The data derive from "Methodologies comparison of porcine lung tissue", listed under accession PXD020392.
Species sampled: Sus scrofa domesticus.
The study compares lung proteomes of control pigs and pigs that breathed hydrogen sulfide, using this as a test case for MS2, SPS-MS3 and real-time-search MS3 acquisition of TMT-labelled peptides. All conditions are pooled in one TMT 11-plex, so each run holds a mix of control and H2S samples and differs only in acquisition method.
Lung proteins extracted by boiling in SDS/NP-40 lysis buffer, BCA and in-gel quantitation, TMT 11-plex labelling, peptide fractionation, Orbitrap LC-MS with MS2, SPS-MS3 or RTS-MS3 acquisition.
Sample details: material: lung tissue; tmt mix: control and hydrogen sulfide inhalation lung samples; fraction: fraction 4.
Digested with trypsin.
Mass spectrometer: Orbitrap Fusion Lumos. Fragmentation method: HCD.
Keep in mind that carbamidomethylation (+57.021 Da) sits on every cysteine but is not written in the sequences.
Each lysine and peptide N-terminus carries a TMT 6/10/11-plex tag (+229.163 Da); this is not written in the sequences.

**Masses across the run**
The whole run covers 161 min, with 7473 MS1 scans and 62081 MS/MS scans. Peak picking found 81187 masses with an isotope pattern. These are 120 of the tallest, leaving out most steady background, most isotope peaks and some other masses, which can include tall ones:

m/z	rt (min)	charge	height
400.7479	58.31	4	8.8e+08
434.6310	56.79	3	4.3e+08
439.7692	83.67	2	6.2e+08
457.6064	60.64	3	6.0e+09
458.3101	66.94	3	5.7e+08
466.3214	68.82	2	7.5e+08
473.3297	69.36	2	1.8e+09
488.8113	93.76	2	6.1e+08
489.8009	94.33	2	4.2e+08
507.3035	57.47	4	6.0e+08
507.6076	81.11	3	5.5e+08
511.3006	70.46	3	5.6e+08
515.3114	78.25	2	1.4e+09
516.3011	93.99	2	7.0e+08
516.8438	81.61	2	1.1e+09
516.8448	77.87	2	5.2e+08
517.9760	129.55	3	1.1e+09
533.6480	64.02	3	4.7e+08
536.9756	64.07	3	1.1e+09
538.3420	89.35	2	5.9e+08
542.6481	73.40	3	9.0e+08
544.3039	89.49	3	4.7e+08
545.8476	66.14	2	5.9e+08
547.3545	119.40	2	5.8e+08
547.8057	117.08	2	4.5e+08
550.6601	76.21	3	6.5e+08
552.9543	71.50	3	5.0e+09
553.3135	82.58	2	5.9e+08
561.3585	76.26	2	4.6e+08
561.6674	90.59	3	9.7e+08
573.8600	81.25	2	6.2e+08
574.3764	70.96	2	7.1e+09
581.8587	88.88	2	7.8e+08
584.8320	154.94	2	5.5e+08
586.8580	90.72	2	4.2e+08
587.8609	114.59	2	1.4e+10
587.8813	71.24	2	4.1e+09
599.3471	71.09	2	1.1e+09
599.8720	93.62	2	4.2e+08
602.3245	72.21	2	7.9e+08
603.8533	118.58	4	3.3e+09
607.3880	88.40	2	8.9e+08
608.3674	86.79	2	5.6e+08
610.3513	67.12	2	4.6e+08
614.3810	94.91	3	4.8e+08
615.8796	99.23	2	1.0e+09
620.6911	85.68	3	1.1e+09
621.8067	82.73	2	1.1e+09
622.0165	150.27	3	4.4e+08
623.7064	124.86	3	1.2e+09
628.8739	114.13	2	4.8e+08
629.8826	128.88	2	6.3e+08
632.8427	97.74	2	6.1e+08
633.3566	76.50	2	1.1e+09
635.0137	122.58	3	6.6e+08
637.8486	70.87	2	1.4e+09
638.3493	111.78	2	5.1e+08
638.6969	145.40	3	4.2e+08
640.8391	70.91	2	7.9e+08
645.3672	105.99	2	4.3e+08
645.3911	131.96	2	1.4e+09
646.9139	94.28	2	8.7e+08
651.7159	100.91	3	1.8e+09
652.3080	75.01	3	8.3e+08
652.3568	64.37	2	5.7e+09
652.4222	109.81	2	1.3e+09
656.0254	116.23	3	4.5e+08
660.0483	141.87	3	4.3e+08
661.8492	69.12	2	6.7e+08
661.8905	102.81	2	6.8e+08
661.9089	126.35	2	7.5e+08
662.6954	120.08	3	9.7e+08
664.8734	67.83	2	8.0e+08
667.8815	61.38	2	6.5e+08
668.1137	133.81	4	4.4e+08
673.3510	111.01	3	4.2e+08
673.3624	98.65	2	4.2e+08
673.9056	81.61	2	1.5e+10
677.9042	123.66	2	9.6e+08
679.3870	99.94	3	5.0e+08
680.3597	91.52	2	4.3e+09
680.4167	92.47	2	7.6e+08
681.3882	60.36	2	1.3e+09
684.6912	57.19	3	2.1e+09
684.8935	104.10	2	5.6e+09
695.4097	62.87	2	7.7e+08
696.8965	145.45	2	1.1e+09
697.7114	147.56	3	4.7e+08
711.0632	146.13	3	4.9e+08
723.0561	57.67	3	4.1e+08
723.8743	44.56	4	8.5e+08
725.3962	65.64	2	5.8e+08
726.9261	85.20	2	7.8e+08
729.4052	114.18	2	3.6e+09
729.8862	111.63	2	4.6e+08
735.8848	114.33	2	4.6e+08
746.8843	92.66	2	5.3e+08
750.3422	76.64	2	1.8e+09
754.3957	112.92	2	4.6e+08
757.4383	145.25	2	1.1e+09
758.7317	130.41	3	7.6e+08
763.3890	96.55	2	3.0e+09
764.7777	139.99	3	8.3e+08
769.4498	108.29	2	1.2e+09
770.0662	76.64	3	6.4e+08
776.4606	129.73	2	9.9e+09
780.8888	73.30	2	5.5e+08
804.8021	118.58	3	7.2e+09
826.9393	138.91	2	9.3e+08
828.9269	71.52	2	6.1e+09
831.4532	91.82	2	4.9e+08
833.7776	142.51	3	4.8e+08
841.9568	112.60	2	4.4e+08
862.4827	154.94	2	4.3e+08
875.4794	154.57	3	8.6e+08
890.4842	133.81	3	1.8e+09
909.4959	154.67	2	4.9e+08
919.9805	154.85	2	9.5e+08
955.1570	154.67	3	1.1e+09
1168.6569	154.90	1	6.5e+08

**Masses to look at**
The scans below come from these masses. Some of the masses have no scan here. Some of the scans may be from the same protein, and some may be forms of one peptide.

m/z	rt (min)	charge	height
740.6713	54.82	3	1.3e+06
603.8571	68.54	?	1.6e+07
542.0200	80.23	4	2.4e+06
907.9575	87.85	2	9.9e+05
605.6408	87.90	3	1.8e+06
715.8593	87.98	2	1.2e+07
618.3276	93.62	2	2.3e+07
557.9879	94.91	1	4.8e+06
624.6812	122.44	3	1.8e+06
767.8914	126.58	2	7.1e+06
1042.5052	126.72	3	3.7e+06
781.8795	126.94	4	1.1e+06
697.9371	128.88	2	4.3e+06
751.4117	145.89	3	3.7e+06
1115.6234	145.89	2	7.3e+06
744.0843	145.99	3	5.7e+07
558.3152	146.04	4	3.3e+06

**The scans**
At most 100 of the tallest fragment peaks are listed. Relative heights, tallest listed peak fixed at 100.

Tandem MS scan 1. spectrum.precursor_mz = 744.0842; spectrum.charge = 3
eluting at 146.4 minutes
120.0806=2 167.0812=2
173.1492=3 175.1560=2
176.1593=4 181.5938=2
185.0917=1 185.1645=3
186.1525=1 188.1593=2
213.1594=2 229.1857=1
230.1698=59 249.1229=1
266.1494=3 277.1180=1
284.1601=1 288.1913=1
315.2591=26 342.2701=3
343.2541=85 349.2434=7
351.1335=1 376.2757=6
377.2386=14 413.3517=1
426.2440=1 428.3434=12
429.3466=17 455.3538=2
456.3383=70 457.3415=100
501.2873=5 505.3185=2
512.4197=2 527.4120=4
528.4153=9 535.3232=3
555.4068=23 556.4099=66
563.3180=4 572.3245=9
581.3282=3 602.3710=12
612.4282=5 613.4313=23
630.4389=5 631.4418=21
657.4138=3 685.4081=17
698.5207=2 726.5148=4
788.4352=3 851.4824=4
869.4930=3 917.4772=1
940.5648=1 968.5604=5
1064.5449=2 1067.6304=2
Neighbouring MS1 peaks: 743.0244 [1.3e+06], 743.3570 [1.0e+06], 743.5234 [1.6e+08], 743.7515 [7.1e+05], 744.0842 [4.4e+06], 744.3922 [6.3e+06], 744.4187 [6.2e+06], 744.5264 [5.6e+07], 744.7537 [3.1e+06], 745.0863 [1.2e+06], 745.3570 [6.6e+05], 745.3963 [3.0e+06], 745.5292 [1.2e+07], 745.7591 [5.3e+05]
Best hit: VGDAIPSVVVFEGEPEK
Confidence: high
What each peak is: y1 376.2757, y2 505.3185, y3 602.3710, y5 788.4352, y6 917.4772, y7 1064.5449, b3 501.2873, b4 572.3245, b5 685.4081, b7 869.4930, b8 968.5604, b9 1067.6304, b7-H2O 851.4824, a5 657.4138, a8 940.5648, Imm-F 120.0806, tag ion 230.1698

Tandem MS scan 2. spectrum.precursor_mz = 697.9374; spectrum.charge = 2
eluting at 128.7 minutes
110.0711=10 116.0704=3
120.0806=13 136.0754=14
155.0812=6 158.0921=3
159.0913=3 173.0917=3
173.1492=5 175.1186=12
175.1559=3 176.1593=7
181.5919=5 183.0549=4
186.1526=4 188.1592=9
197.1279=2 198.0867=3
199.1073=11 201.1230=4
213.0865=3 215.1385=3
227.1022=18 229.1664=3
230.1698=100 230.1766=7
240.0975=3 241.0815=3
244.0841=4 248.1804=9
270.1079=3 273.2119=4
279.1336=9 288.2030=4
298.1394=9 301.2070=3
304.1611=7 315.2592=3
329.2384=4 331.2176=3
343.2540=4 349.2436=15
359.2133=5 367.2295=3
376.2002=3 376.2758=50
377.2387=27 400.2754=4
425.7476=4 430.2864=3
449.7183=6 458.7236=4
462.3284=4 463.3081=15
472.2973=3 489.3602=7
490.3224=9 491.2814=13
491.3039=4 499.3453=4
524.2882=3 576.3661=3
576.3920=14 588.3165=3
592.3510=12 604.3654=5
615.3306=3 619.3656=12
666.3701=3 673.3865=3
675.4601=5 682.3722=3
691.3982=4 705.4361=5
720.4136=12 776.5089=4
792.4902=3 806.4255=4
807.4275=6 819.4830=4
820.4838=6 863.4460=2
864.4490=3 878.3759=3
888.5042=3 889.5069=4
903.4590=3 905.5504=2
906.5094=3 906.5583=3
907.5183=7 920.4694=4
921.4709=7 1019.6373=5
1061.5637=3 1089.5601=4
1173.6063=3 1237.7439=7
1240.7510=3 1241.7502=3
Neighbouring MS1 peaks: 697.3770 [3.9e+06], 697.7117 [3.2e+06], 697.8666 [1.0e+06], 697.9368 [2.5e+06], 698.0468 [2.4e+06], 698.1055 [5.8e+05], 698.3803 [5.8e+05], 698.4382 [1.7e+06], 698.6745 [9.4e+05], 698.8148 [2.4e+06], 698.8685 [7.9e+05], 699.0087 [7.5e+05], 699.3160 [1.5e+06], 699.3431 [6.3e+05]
Best hit: FIETVSLK
Confidence: very high
What each peak is: y1 376.2758, y2 489.3602, y3 576.3920, y4 675.4601, y5 776.5089, y6 905.5504, b1 377.2387, b2 490.3224, b3 619.3656, b4 720.4136, b5 819.4830, b6 906.5094, b6-H2O 888.5042, a1 349.2436, a2 462.3284, Imm-F 120.0806, tag ion 230.1698

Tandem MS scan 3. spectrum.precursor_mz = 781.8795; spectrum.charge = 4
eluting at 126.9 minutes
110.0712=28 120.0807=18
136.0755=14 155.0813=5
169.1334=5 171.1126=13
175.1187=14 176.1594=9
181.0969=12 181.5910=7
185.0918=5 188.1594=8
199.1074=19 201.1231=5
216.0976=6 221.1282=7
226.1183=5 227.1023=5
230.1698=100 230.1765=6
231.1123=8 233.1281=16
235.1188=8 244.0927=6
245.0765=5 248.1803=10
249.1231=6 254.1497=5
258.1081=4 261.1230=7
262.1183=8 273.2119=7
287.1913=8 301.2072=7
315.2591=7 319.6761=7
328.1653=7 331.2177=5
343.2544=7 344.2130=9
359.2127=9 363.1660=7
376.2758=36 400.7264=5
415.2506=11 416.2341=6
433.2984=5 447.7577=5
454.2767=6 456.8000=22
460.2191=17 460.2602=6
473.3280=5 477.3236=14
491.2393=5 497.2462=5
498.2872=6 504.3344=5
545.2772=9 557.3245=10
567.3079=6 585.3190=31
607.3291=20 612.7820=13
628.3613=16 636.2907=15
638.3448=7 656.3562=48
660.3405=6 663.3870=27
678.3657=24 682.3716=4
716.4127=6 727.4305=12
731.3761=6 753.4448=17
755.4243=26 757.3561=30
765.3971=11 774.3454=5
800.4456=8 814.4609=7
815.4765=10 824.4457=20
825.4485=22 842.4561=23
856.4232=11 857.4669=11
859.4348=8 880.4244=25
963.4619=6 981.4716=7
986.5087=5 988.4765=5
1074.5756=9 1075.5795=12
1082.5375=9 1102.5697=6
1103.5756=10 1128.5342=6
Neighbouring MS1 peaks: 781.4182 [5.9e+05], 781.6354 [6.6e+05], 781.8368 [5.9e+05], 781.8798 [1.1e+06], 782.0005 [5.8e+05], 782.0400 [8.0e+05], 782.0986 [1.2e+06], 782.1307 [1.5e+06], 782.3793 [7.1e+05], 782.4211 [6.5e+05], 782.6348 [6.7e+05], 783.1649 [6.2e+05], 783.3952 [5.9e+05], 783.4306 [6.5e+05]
Best hit: ETFASDTNEALASLDESQEGHGETK
Confidence: very high
What each peak is: y1 376.2758, y2 477.3236, y4 663.3870, y5 800.4456, y5^2 400.7264, y6 857.4669, y7 986.5087, b1 359.2127, b2 460.2602, b3 607.3291, b4 678.3657, b5 765.3971, b6 880.4244, b7 981.4716, b7-H2O 963.4619, a1 331.2177, Imm-H 110.0712, Imm-F 120.0807, tag ion 230.1698

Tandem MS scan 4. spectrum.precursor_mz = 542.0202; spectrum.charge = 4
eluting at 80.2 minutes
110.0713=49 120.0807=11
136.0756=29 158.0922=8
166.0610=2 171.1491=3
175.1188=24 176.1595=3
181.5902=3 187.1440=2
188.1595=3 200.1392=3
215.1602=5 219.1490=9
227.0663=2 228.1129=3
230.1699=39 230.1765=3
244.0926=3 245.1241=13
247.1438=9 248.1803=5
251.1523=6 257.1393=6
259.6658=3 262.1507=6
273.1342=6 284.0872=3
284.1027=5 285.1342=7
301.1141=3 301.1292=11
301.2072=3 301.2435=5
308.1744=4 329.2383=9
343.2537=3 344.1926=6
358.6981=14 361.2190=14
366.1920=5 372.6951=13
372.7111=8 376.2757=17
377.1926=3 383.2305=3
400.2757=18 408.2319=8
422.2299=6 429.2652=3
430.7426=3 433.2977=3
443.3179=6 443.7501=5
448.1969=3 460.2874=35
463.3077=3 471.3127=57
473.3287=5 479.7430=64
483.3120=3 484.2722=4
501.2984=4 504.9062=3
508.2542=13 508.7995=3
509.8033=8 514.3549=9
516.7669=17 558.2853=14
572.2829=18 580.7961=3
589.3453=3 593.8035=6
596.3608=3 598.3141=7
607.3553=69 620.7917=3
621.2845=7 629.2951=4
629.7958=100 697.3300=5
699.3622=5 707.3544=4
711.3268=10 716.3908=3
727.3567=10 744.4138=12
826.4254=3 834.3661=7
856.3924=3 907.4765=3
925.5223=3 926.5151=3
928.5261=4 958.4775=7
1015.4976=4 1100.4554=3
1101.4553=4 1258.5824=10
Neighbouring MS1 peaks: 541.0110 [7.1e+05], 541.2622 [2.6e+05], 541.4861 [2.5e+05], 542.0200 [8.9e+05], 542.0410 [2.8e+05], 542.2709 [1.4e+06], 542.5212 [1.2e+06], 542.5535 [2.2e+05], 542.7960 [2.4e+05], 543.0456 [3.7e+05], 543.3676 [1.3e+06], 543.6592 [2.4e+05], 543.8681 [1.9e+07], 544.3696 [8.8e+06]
Best hit: RDNEVDGQDYHFVVSR
Confidence: very high
What each peak is: y1 175.1188, y2 262.1507, y3 361.2190, y4 460.2874, y5 607.3553, y6 744.4138, y6^2 372.7111, y7 907.4765, b2 501.2984, b2^2 251.1523, b3^2 308.1744, b4^2 372.6951, b5^2 422.2299, b6 958.4775, b6^2 479.7430, b7 1015.4976, b7^2 508.2542, b8^2 572.2829, b9 1258.5824, b9^2 629.7958, b10^2 711.3268, y1-NH3 158.0922, y2-NH3 245.1241, y3-NH3 344.1926, y5-H2O 589.3453, b2-NH3 484.2722, b3-NH3 598.3141, b4-NH3 727.3567, b5-NH3 826.4254, b9-H2O^2 620.7917, b9-NH3^2 621.2845, internal FV-CO 219.1490, internal NE 244.0926, internal FV 247.1438, internal HF-CO 257.1393, internal YH-CO 273.1342, internal HF 285.1342, internal DGQ 301.1141, internal YH 301.1292, internal YHF 448.1969, Imm-H 110.0713, Imm-F 120.0807, Imm-Y 136.0756, tag ion 230.1699

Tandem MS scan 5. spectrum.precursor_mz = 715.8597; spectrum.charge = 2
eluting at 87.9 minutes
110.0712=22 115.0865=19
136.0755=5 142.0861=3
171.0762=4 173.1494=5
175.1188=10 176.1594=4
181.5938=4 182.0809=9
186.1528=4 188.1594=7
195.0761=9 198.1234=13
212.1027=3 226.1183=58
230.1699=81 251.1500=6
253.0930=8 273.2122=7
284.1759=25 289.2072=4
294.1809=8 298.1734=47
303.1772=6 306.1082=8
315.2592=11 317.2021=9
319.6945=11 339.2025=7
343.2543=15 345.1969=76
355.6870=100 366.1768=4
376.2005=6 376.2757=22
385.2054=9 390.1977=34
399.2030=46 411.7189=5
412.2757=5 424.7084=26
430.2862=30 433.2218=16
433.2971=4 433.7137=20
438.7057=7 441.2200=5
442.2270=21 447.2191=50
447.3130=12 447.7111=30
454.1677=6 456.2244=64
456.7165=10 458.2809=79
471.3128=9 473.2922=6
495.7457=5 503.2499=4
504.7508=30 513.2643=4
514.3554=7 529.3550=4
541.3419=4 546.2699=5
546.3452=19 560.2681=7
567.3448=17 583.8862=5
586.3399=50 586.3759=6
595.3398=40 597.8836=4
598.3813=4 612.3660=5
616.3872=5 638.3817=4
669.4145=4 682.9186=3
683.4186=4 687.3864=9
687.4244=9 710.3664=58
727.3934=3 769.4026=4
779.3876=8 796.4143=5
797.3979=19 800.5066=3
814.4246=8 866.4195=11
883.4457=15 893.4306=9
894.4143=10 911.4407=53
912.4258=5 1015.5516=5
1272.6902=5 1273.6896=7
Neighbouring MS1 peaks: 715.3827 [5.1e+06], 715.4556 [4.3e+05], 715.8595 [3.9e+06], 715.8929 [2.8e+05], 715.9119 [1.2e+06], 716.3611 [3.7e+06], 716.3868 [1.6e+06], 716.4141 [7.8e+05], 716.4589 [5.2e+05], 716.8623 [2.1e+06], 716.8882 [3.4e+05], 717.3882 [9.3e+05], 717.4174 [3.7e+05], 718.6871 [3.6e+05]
Best hit: no peptide assigned
Some peaks fit a peptide that may have been co-isolated: SVGLTLAQEQR (2+, m/z 715.91): y1 175.1188, y2 303.1772, b3 473.2922, b4 586.3759, b5 687.4244, b6 800.5066, y9 1015.5516

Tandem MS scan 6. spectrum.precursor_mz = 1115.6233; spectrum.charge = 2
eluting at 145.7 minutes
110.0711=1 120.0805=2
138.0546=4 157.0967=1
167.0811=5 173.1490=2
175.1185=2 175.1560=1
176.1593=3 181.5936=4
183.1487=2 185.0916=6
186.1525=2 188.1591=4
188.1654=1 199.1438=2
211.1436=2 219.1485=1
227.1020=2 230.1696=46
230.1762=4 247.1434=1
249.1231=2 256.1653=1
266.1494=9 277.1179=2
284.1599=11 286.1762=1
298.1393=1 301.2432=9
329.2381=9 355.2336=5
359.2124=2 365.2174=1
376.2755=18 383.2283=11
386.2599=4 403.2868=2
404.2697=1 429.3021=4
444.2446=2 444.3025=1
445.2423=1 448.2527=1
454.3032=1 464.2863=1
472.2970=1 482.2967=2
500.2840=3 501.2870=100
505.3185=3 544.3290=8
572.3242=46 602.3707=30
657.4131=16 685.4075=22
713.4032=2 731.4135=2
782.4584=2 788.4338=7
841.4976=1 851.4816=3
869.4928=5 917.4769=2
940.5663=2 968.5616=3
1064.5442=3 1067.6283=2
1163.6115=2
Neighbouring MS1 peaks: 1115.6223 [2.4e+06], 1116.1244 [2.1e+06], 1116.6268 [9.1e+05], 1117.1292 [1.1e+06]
Same neutral mass as scan 1, at another charge. Recurring here: scan 1's b8, b9, y1, y2, y3, y5, y6 and y7.
Best hit: VGDAIPSVVVFEGEPEK
Confidence: very high
What each peak is: y1 376.2755, y2 505.3185, y3 602.3707, y4 731.4135, y5 788.4338, y6 917.4769, y7 1064.5442, y8 1163.6115, b1 329.2381, b2 386.2599, b3 501.2870, b4 572.3242, b5 685.4075, b6 782.4584, b7 869.4928, b8 968.5616, b9 1067.6283, y4-H2O 713.4032, b7-H2O 851.4816, a1 301.2432, a4 544.3290, a5 657.4131, a7 841.4976, a8 940.5663, internal PS-CO 157.0967, internal PS-H2O 167.0811, internal IP-CO 183.1487, internal PS 185.0916, internal VV 199.1438, internal IP 211.1436, internal VF-CO 219.1485, internal EP 227.1020, internal VF 247.1434, internal FE-CO 249.1231, internal PSV-H2O 266.1494, internal FE 277.1179, internal PSV 284.1599, internal SVV 286.1762, internal PSVV 383.2283, internal PSVVV 482.2967, Imm-F 120.0805, tag ion 230.1696

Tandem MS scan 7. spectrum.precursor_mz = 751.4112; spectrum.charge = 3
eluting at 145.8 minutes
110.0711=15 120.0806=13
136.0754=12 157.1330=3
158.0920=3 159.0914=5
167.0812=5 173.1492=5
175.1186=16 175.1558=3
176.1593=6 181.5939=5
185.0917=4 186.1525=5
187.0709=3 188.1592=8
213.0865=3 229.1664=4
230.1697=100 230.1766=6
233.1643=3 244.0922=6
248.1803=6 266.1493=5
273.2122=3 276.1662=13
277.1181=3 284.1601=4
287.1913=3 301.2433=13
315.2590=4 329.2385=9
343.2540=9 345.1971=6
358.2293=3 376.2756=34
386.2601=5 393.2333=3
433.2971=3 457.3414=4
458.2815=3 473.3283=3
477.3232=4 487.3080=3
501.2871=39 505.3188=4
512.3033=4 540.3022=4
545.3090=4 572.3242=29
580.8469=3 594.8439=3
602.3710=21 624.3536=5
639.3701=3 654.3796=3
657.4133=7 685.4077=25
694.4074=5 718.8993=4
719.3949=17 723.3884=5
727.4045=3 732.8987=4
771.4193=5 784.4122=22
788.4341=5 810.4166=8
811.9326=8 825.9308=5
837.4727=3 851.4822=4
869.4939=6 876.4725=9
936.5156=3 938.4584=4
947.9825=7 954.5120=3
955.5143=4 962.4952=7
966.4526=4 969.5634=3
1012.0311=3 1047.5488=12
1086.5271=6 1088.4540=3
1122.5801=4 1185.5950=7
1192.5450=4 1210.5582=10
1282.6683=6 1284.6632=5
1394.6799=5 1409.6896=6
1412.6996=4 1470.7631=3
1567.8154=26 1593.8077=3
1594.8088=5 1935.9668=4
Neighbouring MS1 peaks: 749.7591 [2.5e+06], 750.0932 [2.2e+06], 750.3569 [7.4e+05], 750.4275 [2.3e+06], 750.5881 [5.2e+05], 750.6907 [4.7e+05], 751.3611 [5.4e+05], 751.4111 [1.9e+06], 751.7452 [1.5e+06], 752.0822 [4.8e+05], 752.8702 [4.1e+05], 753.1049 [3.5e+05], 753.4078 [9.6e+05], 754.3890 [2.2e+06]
Compared with scan 6, the neutral mass is about 21.98 Da heavier. Shared peaks include that scan's b3, b4, b5, b7, y1, y2, y3 and y5. Shifted by that mass: scan 6's y7 to 1086.5271, y8 to 1185.5950.
Best hit: VGDAIPSVVVFEGEPEK with a sodium ion in place of a proton (+21.982 Da) (unlocalised)
Confidence: high
What each peak is: y1 376.2756, y2 505.3188, y3 602.3710, y5 788.4341, y7 1086.5271, y8 1185.5950, y9 1284.6632, y11 1470.7631, y12 1567.8154, y12^2 784.4122, y14^2 876.4725, y16^2 962.4952, b1 329.2385, b2 386.2601, b3 501.2871, b4 572.3242, b5 685.4077, b7 869.4939, y2-H2O 487.3080, b7-H2O 851.4822, a1 301.2433, a5 657.4133, internal GDA 244.0922, internal PSV-H2O 266.1493, internal PSV 284.1601, Imm-F 120.0806, tag ion 230.1697

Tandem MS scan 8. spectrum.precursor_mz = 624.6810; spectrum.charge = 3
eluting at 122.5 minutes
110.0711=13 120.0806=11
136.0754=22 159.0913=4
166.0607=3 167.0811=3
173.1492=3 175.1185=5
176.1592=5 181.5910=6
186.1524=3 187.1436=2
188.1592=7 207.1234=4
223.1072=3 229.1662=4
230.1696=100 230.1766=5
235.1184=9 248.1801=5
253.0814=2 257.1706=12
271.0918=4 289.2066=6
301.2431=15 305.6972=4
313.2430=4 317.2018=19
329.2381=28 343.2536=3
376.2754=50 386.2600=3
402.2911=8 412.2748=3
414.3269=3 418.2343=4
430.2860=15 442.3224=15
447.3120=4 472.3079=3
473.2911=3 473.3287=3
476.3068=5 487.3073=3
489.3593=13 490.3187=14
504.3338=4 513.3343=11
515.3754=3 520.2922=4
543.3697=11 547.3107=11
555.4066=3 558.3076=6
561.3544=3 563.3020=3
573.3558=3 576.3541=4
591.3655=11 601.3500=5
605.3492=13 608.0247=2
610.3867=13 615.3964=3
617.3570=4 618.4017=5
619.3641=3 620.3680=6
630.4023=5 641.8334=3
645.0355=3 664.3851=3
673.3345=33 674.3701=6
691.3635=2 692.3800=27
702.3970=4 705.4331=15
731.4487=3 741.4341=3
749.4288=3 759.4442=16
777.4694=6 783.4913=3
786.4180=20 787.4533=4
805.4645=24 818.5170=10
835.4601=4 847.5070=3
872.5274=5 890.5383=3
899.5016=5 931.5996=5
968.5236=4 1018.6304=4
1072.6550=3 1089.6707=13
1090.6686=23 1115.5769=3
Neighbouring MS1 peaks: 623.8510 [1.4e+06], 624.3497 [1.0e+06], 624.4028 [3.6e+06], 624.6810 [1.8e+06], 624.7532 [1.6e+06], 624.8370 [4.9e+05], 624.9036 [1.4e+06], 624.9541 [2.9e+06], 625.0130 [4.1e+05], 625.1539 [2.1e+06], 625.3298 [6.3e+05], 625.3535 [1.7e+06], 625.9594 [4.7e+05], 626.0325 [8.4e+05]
Best hit: VNDDLISEFPHK
Confidence: very high
What each peak is: y1 376.2754, y2 513.3343, y2^2 257.1706, y3 610.3867, y3^2 305.6972, b1 329.2381, b3 558.3076, b4 673.3345, b5 786.4180, b6 899.5016, b8 1115.5769, b7-H2O 968.5236, a1 301.2431, Imm-H 110.0711, Imm-F 120.0806, tag ion 230.1696

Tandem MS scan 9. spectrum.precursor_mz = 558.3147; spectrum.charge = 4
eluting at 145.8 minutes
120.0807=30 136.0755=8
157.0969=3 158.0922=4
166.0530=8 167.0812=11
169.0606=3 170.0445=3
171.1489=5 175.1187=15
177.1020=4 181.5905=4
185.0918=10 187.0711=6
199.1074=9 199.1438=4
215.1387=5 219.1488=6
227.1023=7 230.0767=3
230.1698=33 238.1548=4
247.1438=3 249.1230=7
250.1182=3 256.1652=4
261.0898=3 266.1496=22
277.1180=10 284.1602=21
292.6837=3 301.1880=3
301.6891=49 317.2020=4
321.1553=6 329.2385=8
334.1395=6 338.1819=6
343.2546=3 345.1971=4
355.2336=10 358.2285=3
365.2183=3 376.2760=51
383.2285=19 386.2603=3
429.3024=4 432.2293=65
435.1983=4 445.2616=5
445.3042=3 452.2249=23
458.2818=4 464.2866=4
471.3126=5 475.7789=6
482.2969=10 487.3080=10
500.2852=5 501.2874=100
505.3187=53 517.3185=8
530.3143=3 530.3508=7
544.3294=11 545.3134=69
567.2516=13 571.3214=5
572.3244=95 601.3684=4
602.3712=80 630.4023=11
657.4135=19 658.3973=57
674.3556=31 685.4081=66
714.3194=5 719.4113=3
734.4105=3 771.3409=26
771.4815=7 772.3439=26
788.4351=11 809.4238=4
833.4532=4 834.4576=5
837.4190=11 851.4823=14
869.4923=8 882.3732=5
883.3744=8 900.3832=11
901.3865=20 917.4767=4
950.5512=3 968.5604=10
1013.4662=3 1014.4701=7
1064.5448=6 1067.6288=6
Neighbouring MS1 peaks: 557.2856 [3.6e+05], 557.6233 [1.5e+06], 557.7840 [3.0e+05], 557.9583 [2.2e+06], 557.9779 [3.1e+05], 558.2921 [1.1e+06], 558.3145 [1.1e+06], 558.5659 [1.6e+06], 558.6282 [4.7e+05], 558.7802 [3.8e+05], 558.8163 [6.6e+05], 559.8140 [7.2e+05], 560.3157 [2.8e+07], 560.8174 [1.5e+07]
The same neutral mass as scan 1, at another charge. Shared peaks include scan 1's b8, b9, y1, y2, y3, y5, y6 and y7.
Best hit: VGDAIPSVVVFEGEPEK
Confidence: very high
What each peak is: y1 376.2760, y2 505.3187, y3 602.3712, y3^2 301.6891, y5 788.4351, y6 917.4767, y7 1064.5448, b1 329.2385, b2 386.2603, b3 501.2874, b4 572.3244, b5 685.4081, b7 869.4923, b8 968.5604, b9 1067.6288, y2-H2O 487.3080, y3-H2O^2 292.6837, b7-H2O 851.4823, b8-H2O 950.5512, a4 544.3294, a5 657.4135, internal PS-CO 157.0969, internal PS-H2O 167.0812, internal VV-CO 171.1489, internal PS 185.0918, internal DA 187.0711, internal EP-CO 199.1074, internal VV 199.1438, internal VF-CO 219.1488, internal EP 227.1023, internal VF 247.1438, internal FE-CO 249.1230, internal PSV-H2O 266.1496, internal FE 277.1180, internal PSV 284.1602, internal FEG 334.1395, internal PSVV 383.2285, internal PSVVV 482.2969, Imm-F 120.0807, tag ion 230.1698

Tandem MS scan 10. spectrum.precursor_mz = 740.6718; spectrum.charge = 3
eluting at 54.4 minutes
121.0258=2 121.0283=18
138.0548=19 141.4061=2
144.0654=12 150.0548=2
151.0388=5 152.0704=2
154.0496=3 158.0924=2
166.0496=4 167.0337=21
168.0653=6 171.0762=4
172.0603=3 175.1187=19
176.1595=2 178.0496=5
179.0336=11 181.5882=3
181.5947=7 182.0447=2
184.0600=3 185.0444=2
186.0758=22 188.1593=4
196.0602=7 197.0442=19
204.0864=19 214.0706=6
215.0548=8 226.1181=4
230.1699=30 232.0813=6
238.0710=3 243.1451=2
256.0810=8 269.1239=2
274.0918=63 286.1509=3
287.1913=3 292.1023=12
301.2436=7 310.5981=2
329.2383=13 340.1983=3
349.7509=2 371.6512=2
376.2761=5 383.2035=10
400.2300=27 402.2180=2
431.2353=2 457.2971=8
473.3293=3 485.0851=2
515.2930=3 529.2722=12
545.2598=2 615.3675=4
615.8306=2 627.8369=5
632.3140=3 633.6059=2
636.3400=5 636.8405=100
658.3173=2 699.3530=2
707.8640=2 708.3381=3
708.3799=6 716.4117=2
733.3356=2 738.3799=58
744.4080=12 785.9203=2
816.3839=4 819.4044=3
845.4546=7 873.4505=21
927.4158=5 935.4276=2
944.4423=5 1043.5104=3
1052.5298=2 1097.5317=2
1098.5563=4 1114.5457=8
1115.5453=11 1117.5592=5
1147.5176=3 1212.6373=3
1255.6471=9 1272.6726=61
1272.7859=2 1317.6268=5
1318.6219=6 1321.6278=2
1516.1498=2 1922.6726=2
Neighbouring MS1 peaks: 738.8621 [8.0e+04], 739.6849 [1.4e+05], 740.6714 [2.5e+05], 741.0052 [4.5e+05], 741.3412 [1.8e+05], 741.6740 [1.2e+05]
Best hit: VQGT[+947.3230]EEPQR
Confidence: high
What each peak is: y1 175.1187, y3 400.2300, y4 529.2722, y5 658.3173, y7 816.3839, y8 944.4423, b1 329.2383, b2 457.2971, b4 615.3675, b5 744.4080, b6 873.4505, b8 1098.5563, y1-NH3 158.0924, y2-NH3 286.1509, y3-NH3 383.2035, y8-NH3 927.4158, a1 301.2436, a5 716.4117, a6 845.4546, ox HexNAc fragment 138.0548, ox HexNAc fragment 144.0654, ox HexNAc-2H2O 168.0653, ox HexNAc-H2O 186.0758, ox HexNAc 204.0864, ox NeuAc-H2O 274.0918, ox NeuAc 292.1023, Y0^2 636.8405, Y1^2 738.3799, Y0 1272.6726, internal PQ 226.1181, tag ion 230.1699

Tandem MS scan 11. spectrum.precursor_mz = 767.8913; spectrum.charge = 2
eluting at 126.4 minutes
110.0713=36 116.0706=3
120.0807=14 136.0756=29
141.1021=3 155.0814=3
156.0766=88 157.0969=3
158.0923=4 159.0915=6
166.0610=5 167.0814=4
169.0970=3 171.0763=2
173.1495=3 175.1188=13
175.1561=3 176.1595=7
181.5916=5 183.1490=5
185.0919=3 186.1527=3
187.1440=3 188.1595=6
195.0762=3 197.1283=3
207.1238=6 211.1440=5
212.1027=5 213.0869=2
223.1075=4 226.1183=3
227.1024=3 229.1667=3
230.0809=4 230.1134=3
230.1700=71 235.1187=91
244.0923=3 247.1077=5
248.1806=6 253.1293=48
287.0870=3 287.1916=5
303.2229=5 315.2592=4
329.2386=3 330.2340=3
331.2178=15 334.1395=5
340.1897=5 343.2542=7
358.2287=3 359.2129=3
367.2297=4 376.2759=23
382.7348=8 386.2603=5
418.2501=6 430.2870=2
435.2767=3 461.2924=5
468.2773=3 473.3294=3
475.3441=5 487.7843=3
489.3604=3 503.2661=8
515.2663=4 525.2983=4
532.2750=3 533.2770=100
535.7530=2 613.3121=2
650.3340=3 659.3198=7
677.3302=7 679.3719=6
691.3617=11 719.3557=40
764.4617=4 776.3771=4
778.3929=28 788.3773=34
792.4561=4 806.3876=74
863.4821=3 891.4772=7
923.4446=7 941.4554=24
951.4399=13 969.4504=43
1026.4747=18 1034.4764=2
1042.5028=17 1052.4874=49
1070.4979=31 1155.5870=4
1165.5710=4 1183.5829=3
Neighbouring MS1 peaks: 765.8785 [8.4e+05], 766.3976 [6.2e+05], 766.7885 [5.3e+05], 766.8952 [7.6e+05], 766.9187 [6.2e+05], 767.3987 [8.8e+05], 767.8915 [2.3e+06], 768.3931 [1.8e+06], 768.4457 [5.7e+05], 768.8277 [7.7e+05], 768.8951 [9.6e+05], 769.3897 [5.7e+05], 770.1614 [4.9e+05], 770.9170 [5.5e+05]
Best hit: TSDWSYTIVPH
Confidence: very high
What each peak is: y1 156.0766, y2 253.1293, b1 331.2178, b2 418.2501, b3 533.2770, b4 719.3557, b5 806.3876, b6 969.4504, b7 1070.4979, b8 1183.5829, y2-H2O 235.1187, b3-H2O 515.2663, b5-H2O 788.3773, b6-H2O 951.4399, b7-H2O 1052.4874, b8-H2O 1165.5710, a1 303.2229, a4 691.3617, a5 778.3929, a6 941.4554, a7 1042.5028, a8 1155.5870, internal VP 197.1283, Imm-H 110.0713, Imm-Y 136.0756, Imm-W 159.0915, tag ion 230.1700

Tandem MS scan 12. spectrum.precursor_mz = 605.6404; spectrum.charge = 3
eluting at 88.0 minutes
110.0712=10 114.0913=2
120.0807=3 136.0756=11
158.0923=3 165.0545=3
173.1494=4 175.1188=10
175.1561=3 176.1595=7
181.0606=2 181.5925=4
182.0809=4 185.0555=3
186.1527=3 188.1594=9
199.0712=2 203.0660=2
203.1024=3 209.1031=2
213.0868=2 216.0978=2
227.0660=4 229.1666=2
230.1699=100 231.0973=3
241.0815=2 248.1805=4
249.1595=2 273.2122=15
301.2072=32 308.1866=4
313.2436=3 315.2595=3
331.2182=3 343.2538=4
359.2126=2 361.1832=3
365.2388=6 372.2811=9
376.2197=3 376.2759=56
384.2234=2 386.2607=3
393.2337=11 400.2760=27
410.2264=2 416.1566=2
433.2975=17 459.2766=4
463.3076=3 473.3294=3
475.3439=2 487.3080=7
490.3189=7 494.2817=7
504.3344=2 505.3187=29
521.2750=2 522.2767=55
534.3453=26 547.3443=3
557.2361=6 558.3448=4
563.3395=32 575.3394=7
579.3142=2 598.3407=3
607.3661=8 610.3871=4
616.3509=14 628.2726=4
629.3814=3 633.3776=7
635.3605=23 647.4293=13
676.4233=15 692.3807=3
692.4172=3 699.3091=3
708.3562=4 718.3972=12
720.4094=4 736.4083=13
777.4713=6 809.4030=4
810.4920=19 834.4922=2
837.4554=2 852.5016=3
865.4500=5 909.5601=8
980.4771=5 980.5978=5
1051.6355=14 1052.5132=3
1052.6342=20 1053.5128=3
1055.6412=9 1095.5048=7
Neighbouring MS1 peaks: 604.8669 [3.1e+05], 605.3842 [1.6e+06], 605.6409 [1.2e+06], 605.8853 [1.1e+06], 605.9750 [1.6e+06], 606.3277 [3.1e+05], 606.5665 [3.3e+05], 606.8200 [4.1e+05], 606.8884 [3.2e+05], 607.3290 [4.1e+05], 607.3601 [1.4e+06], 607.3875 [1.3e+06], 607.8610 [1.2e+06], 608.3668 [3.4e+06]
Best hit: YEITEDDSQEK
Confidence: very high
What each peak is: y1 376.2759, y2 505.3187, y3 633.3776, y4 720.4094, b1 393.2337, b2 522.2767, b3 635.3605, b4 736.4083, b5 865.4500, b6 980.4771, b7 1095.5048, y2-H2O 487.3080, y3-NH3 616.3509, y3-H2O^2 308.1866, b4-H2O 718.3972, a1 365.2388, a2 494.2817, a3 607.3661, a5 837.4554, Imm-Y 136.0756, tag ion 230.1699

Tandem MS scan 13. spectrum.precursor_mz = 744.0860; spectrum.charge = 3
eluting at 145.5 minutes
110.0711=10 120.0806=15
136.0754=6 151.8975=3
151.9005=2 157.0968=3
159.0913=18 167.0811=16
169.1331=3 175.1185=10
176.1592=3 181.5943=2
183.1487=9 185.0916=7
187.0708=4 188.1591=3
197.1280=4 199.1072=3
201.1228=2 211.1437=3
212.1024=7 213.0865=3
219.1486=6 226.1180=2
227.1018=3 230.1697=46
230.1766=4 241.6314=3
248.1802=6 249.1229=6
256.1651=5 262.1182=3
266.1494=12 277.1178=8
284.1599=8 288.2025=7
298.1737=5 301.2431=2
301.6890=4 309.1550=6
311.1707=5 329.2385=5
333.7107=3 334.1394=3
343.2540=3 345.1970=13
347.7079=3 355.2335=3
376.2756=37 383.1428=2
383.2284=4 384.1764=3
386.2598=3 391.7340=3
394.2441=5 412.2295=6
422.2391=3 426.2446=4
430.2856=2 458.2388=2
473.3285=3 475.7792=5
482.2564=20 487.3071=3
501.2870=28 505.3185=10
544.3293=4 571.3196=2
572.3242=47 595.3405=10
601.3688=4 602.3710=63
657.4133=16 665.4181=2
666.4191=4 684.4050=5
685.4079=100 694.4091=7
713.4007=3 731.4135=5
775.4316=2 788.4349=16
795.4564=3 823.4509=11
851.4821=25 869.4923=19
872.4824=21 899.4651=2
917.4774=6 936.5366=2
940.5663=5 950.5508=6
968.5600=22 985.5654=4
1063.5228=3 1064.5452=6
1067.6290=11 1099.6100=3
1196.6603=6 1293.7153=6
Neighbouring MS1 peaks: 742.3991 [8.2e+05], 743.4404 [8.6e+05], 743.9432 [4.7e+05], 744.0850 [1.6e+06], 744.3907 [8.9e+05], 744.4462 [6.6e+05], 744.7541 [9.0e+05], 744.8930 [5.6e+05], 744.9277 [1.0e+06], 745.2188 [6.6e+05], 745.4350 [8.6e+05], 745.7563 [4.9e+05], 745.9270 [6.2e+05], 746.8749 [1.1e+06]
The same neutral mass as scan 6, at another charge and at about the same time. The peaks in common include that scan's b9, y1, y2, y3, y4, y5, y6 and y7.
Best hit: VGDAIPSVVVFEGEPEK
Confidence: very high
What each peak is: y1 376.2756, y2 505.3185, y3 602.3710, y3^2 301.6890, y4 731.4135, y5 788.4349, y6 917.4774, y7 1064.5452, b1 329.2385, b2 386.2598, b3 501.2870, b4 572.3242, b5 685.4079, b7 869.4923, b8 968.5600, b9 1067.6290, y2-H2O 487.3071, y4-H2O 713.4007, y6-H2O 899.4651, b7-H2O 851.4821, b8-H2O 950.5508, a1 301.2431, a4 544.3293, a5 657.4133, a8 940.5663, internal PS-CO 157.0968, internal PS-H2O 167.0811, internal IP-CO 183.1487, internal PS 185.0916, internal DA 187.0708, internal EP-CO 199.1072, internal IP 211.1437, internal EP 227.1018, internal FE-CO 249.1229, internal PSV-H2O 266.1494, internal FE 277.1178, internal PSV 284.1599, internal IPS 298.1737, internal FEG 334.1394, internal PSVV 383.2284, Imm-F 120.0806, tag ion 230.1697

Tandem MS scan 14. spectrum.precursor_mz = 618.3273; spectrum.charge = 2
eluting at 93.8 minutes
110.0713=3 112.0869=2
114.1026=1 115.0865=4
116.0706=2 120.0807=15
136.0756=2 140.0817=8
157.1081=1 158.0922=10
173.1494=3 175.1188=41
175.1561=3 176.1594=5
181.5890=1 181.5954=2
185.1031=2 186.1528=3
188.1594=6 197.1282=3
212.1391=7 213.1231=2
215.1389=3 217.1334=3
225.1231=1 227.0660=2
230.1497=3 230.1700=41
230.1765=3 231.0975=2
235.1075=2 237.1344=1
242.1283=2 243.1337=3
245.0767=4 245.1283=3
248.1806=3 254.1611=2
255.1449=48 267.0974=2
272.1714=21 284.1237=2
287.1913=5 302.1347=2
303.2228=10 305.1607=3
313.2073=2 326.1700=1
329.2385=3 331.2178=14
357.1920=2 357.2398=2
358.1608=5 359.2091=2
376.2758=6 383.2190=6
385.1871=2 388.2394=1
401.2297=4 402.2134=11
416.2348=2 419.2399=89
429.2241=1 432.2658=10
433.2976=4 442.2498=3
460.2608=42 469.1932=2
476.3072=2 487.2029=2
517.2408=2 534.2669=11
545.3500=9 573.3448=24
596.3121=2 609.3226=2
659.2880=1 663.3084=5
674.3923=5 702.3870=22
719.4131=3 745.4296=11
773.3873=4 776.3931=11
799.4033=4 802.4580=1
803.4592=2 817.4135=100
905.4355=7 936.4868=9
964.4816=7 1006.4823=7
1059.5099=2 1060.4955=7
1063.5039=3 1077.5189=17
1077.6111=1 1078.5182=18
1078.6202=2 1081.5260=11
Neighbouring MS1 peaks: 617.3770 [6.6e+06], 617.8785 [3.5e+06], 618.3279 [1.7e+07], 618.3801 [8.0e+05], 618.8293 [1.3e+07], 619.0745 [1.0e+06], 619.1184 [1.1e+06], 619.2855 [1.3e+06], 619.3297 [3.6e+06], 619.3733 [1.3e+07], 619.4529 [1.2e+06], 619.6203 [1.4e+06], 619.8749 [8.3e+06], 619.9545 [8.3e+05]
Best hit: TEIEDFPR
Confidence: very high
What each peak is: y1 175.1188, y2 272.1714, y3 419.2399, y4 534.2669, y5 663.3084, y6 776.3931, y7 905.4355, b1 331.2178, b2 460.2608, b3 573.3448, b4 702.3870, b5 817.4135, b6 964.4816, y1-H2O 157.1081, y1-NH3 158.0922, y2-H2O 254.1611, y2-NH3 255.1449, y3-H2O 401.2297, y3-NH3 402.2134, y4-NH3 517.2408, b2-H2O 442.2498, b5-H2O 799.4033, a1 303.2228, a2 432.2658, a3 545.3500, a4 674.3923, a6 936.4868, parent-H2O^2 609.3226, internal EI-CO 215.1389, internal FP-CO 217.1334, internal EI-H2O 225.1231, internal ED-H2O 227.0660, internal EI 243.1337, internal ED 245.0767, internal FP 245.1283, internal IED 358.1608, internal EIED 487.2029, Imm-R-NH3 112.0869, Imm-F 120.0807, tag ion 230.1700

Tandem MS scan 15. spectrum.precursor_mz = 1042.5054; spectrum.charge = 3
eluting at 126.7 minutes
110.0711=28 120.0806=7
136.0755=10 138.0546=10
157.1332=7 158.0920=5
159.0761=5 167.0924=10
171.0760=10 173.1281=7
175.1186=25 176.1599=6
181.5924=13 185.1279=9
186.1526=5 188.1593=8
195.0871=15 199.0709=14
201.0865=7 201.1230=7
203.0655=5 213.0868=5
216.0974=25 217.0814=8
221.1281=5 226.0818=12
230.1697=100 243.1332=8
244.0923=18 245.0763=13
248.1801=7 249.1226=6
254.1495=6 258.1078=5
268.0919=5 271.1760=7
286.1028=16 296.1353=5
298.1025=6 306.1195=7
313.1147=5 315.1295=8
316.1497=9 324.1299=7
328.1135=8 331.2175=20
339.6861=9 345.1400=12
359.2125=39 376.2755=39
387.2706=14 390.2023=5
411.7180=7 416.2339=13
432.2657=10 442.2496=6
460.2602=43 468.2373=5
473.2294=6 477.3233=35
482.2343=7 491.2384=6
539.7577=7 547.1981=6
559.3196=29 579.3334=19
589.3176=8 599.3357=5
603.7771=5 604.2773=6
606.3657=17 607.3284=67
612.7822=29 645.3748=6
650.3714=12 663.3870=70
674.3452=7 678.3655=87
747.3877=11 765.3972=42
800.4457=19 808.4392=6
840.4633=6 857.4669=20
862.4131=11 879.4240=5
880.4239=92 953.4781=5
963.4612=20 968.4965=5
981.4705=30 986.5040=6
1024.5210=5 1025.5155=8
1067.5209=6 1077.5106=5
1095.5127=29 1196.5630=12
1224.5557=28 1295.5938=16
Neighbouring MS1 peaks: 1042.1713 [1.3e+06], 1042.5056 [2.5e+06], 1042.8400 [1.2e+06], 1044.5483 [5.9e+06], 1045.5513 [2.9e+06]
Best hit: ETFASDTNEALASLDESQEGHGETK isolated at M+1
Confidence: very high
What each peak is: y1 376.2755, y2 477.3233, y3 606.3657, y4 663.3870, y5 800.4457, y6 857.4669, y7 986.5040, b1 359.2125, b2 460.2602, b3 607.3284, b4 678.3655, b5 765.3972, b6 880.4239, b7 981.4705, b8 1095.5127, b9 1224.5557, b10 1295.5938, y4-H2O 645.3748, y7-H2O 968.4965, b2-H2O 442.2496, b3-H2O 589.3176, b5-H2O 747.3877, b6-H2O 862.4131, b7-H2O 963.4612, b8-H2O 1077.5106, a1 331.2175, a2 432.2657, a3 579.3334, a4 650.3714, a7 953.4781, a8 1067.5209, a9 1196.5630, internal AL-CO 157.1332, internal AS 159.0761, internal GH-CO 167.0924, internal SL-CO 173.1281, internal AL 185.1279, internal GH 195.0871, internal DT-H2O 199.0709, internal EA 201.0865, internal SL 201.1230, internal SD 203.0655, internal TN 216.0974, internal DT 217.0814, internal TF-CO 221.1281, internal NE-H2O 226.0818, internal NE 244.0923, internal DE 245.0763, internal TF 249.1226, internal QE 258.1078, internal EGH-H2O 306.1195, internal NEA 315.1295, internal SLD 316.1497, internal EGH 324.1299, internal TNE 345.1400, Imm-H 110.0711, Imm-F 120.0806, tag ion 230.1697

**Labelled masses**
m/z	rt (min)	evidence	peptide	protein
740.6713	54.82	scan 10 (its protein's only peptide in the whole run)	VQGT[+947.3230]EEPQR	INHCA (rests on one peptide)
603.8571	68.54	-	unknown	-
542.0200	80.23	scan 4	RDNEVDGQDYHFVVSR	DLG3
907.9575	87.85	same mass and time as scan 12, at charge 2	YEITEDDSQEK	PHAX
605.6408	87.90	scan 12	YEITEDDSQEK	PHAX
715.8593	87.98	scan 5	unknown	-
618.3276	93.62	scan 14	TEIEDFPR	Beta-hexosaminidase (A0A4X1TFU7)
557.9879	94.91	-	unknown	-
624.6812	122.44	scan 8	VNDDLISEFPHK	DLG3
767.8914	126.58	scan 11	TSDWSYTIVPH	Beta-hexosaminidase (A0A4X1TFU7)
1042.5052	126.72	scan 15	ETFASDTNEALASLDESQEGHGETK isolated at M+1	PHAX
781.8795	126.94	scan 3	ETFASDTNEALASLDESQEGHGETK	PHAX
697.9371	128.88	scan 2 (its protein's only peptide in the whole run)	FIETVSLK	TMEM47 (rests on one peptide)
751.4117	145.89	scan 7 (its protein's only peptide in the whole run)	VGDAIPSVVVFEGEPEK plus a sodium ion in place of a proton (+21.982 Da), site not determined	PRDX5 (rests on one peptide)
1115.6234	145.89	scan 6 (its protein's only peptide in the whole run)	VGDAIPSVVVFEGEPEK	PRDX5 (rests on one peptide)
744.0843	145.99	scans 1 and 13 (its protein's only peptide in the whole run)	VGDAIPSVVVFEGEPEK	PRDX5 (rests on one peptide)
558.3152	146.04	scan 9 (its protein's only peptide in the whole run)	VGDAIPSVVVFEGEPEK	PRDX5 (rests on one peptide)

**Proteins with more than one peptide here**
- Scans 3, 12 and 15: 2 peptides of Phosphorylated adapter RNA export protein (PHAX, A0A286ZSR2). These scans cover residues 219-229 and 352-376 of its 394 residues.
- Scans 4 and 8: 2 peptides of Discs large MAGUK scaffold protein 3 (DLG3, F1RTL4). These scans cover residues 672-683 and 696-711 of its 849 residues.
- Scans 11 and 14: 2 peptides of Beta-hexosaminidase (A0A4X1TFU7). These scans cover residues 48-58 and 175-182 of its 547 residues.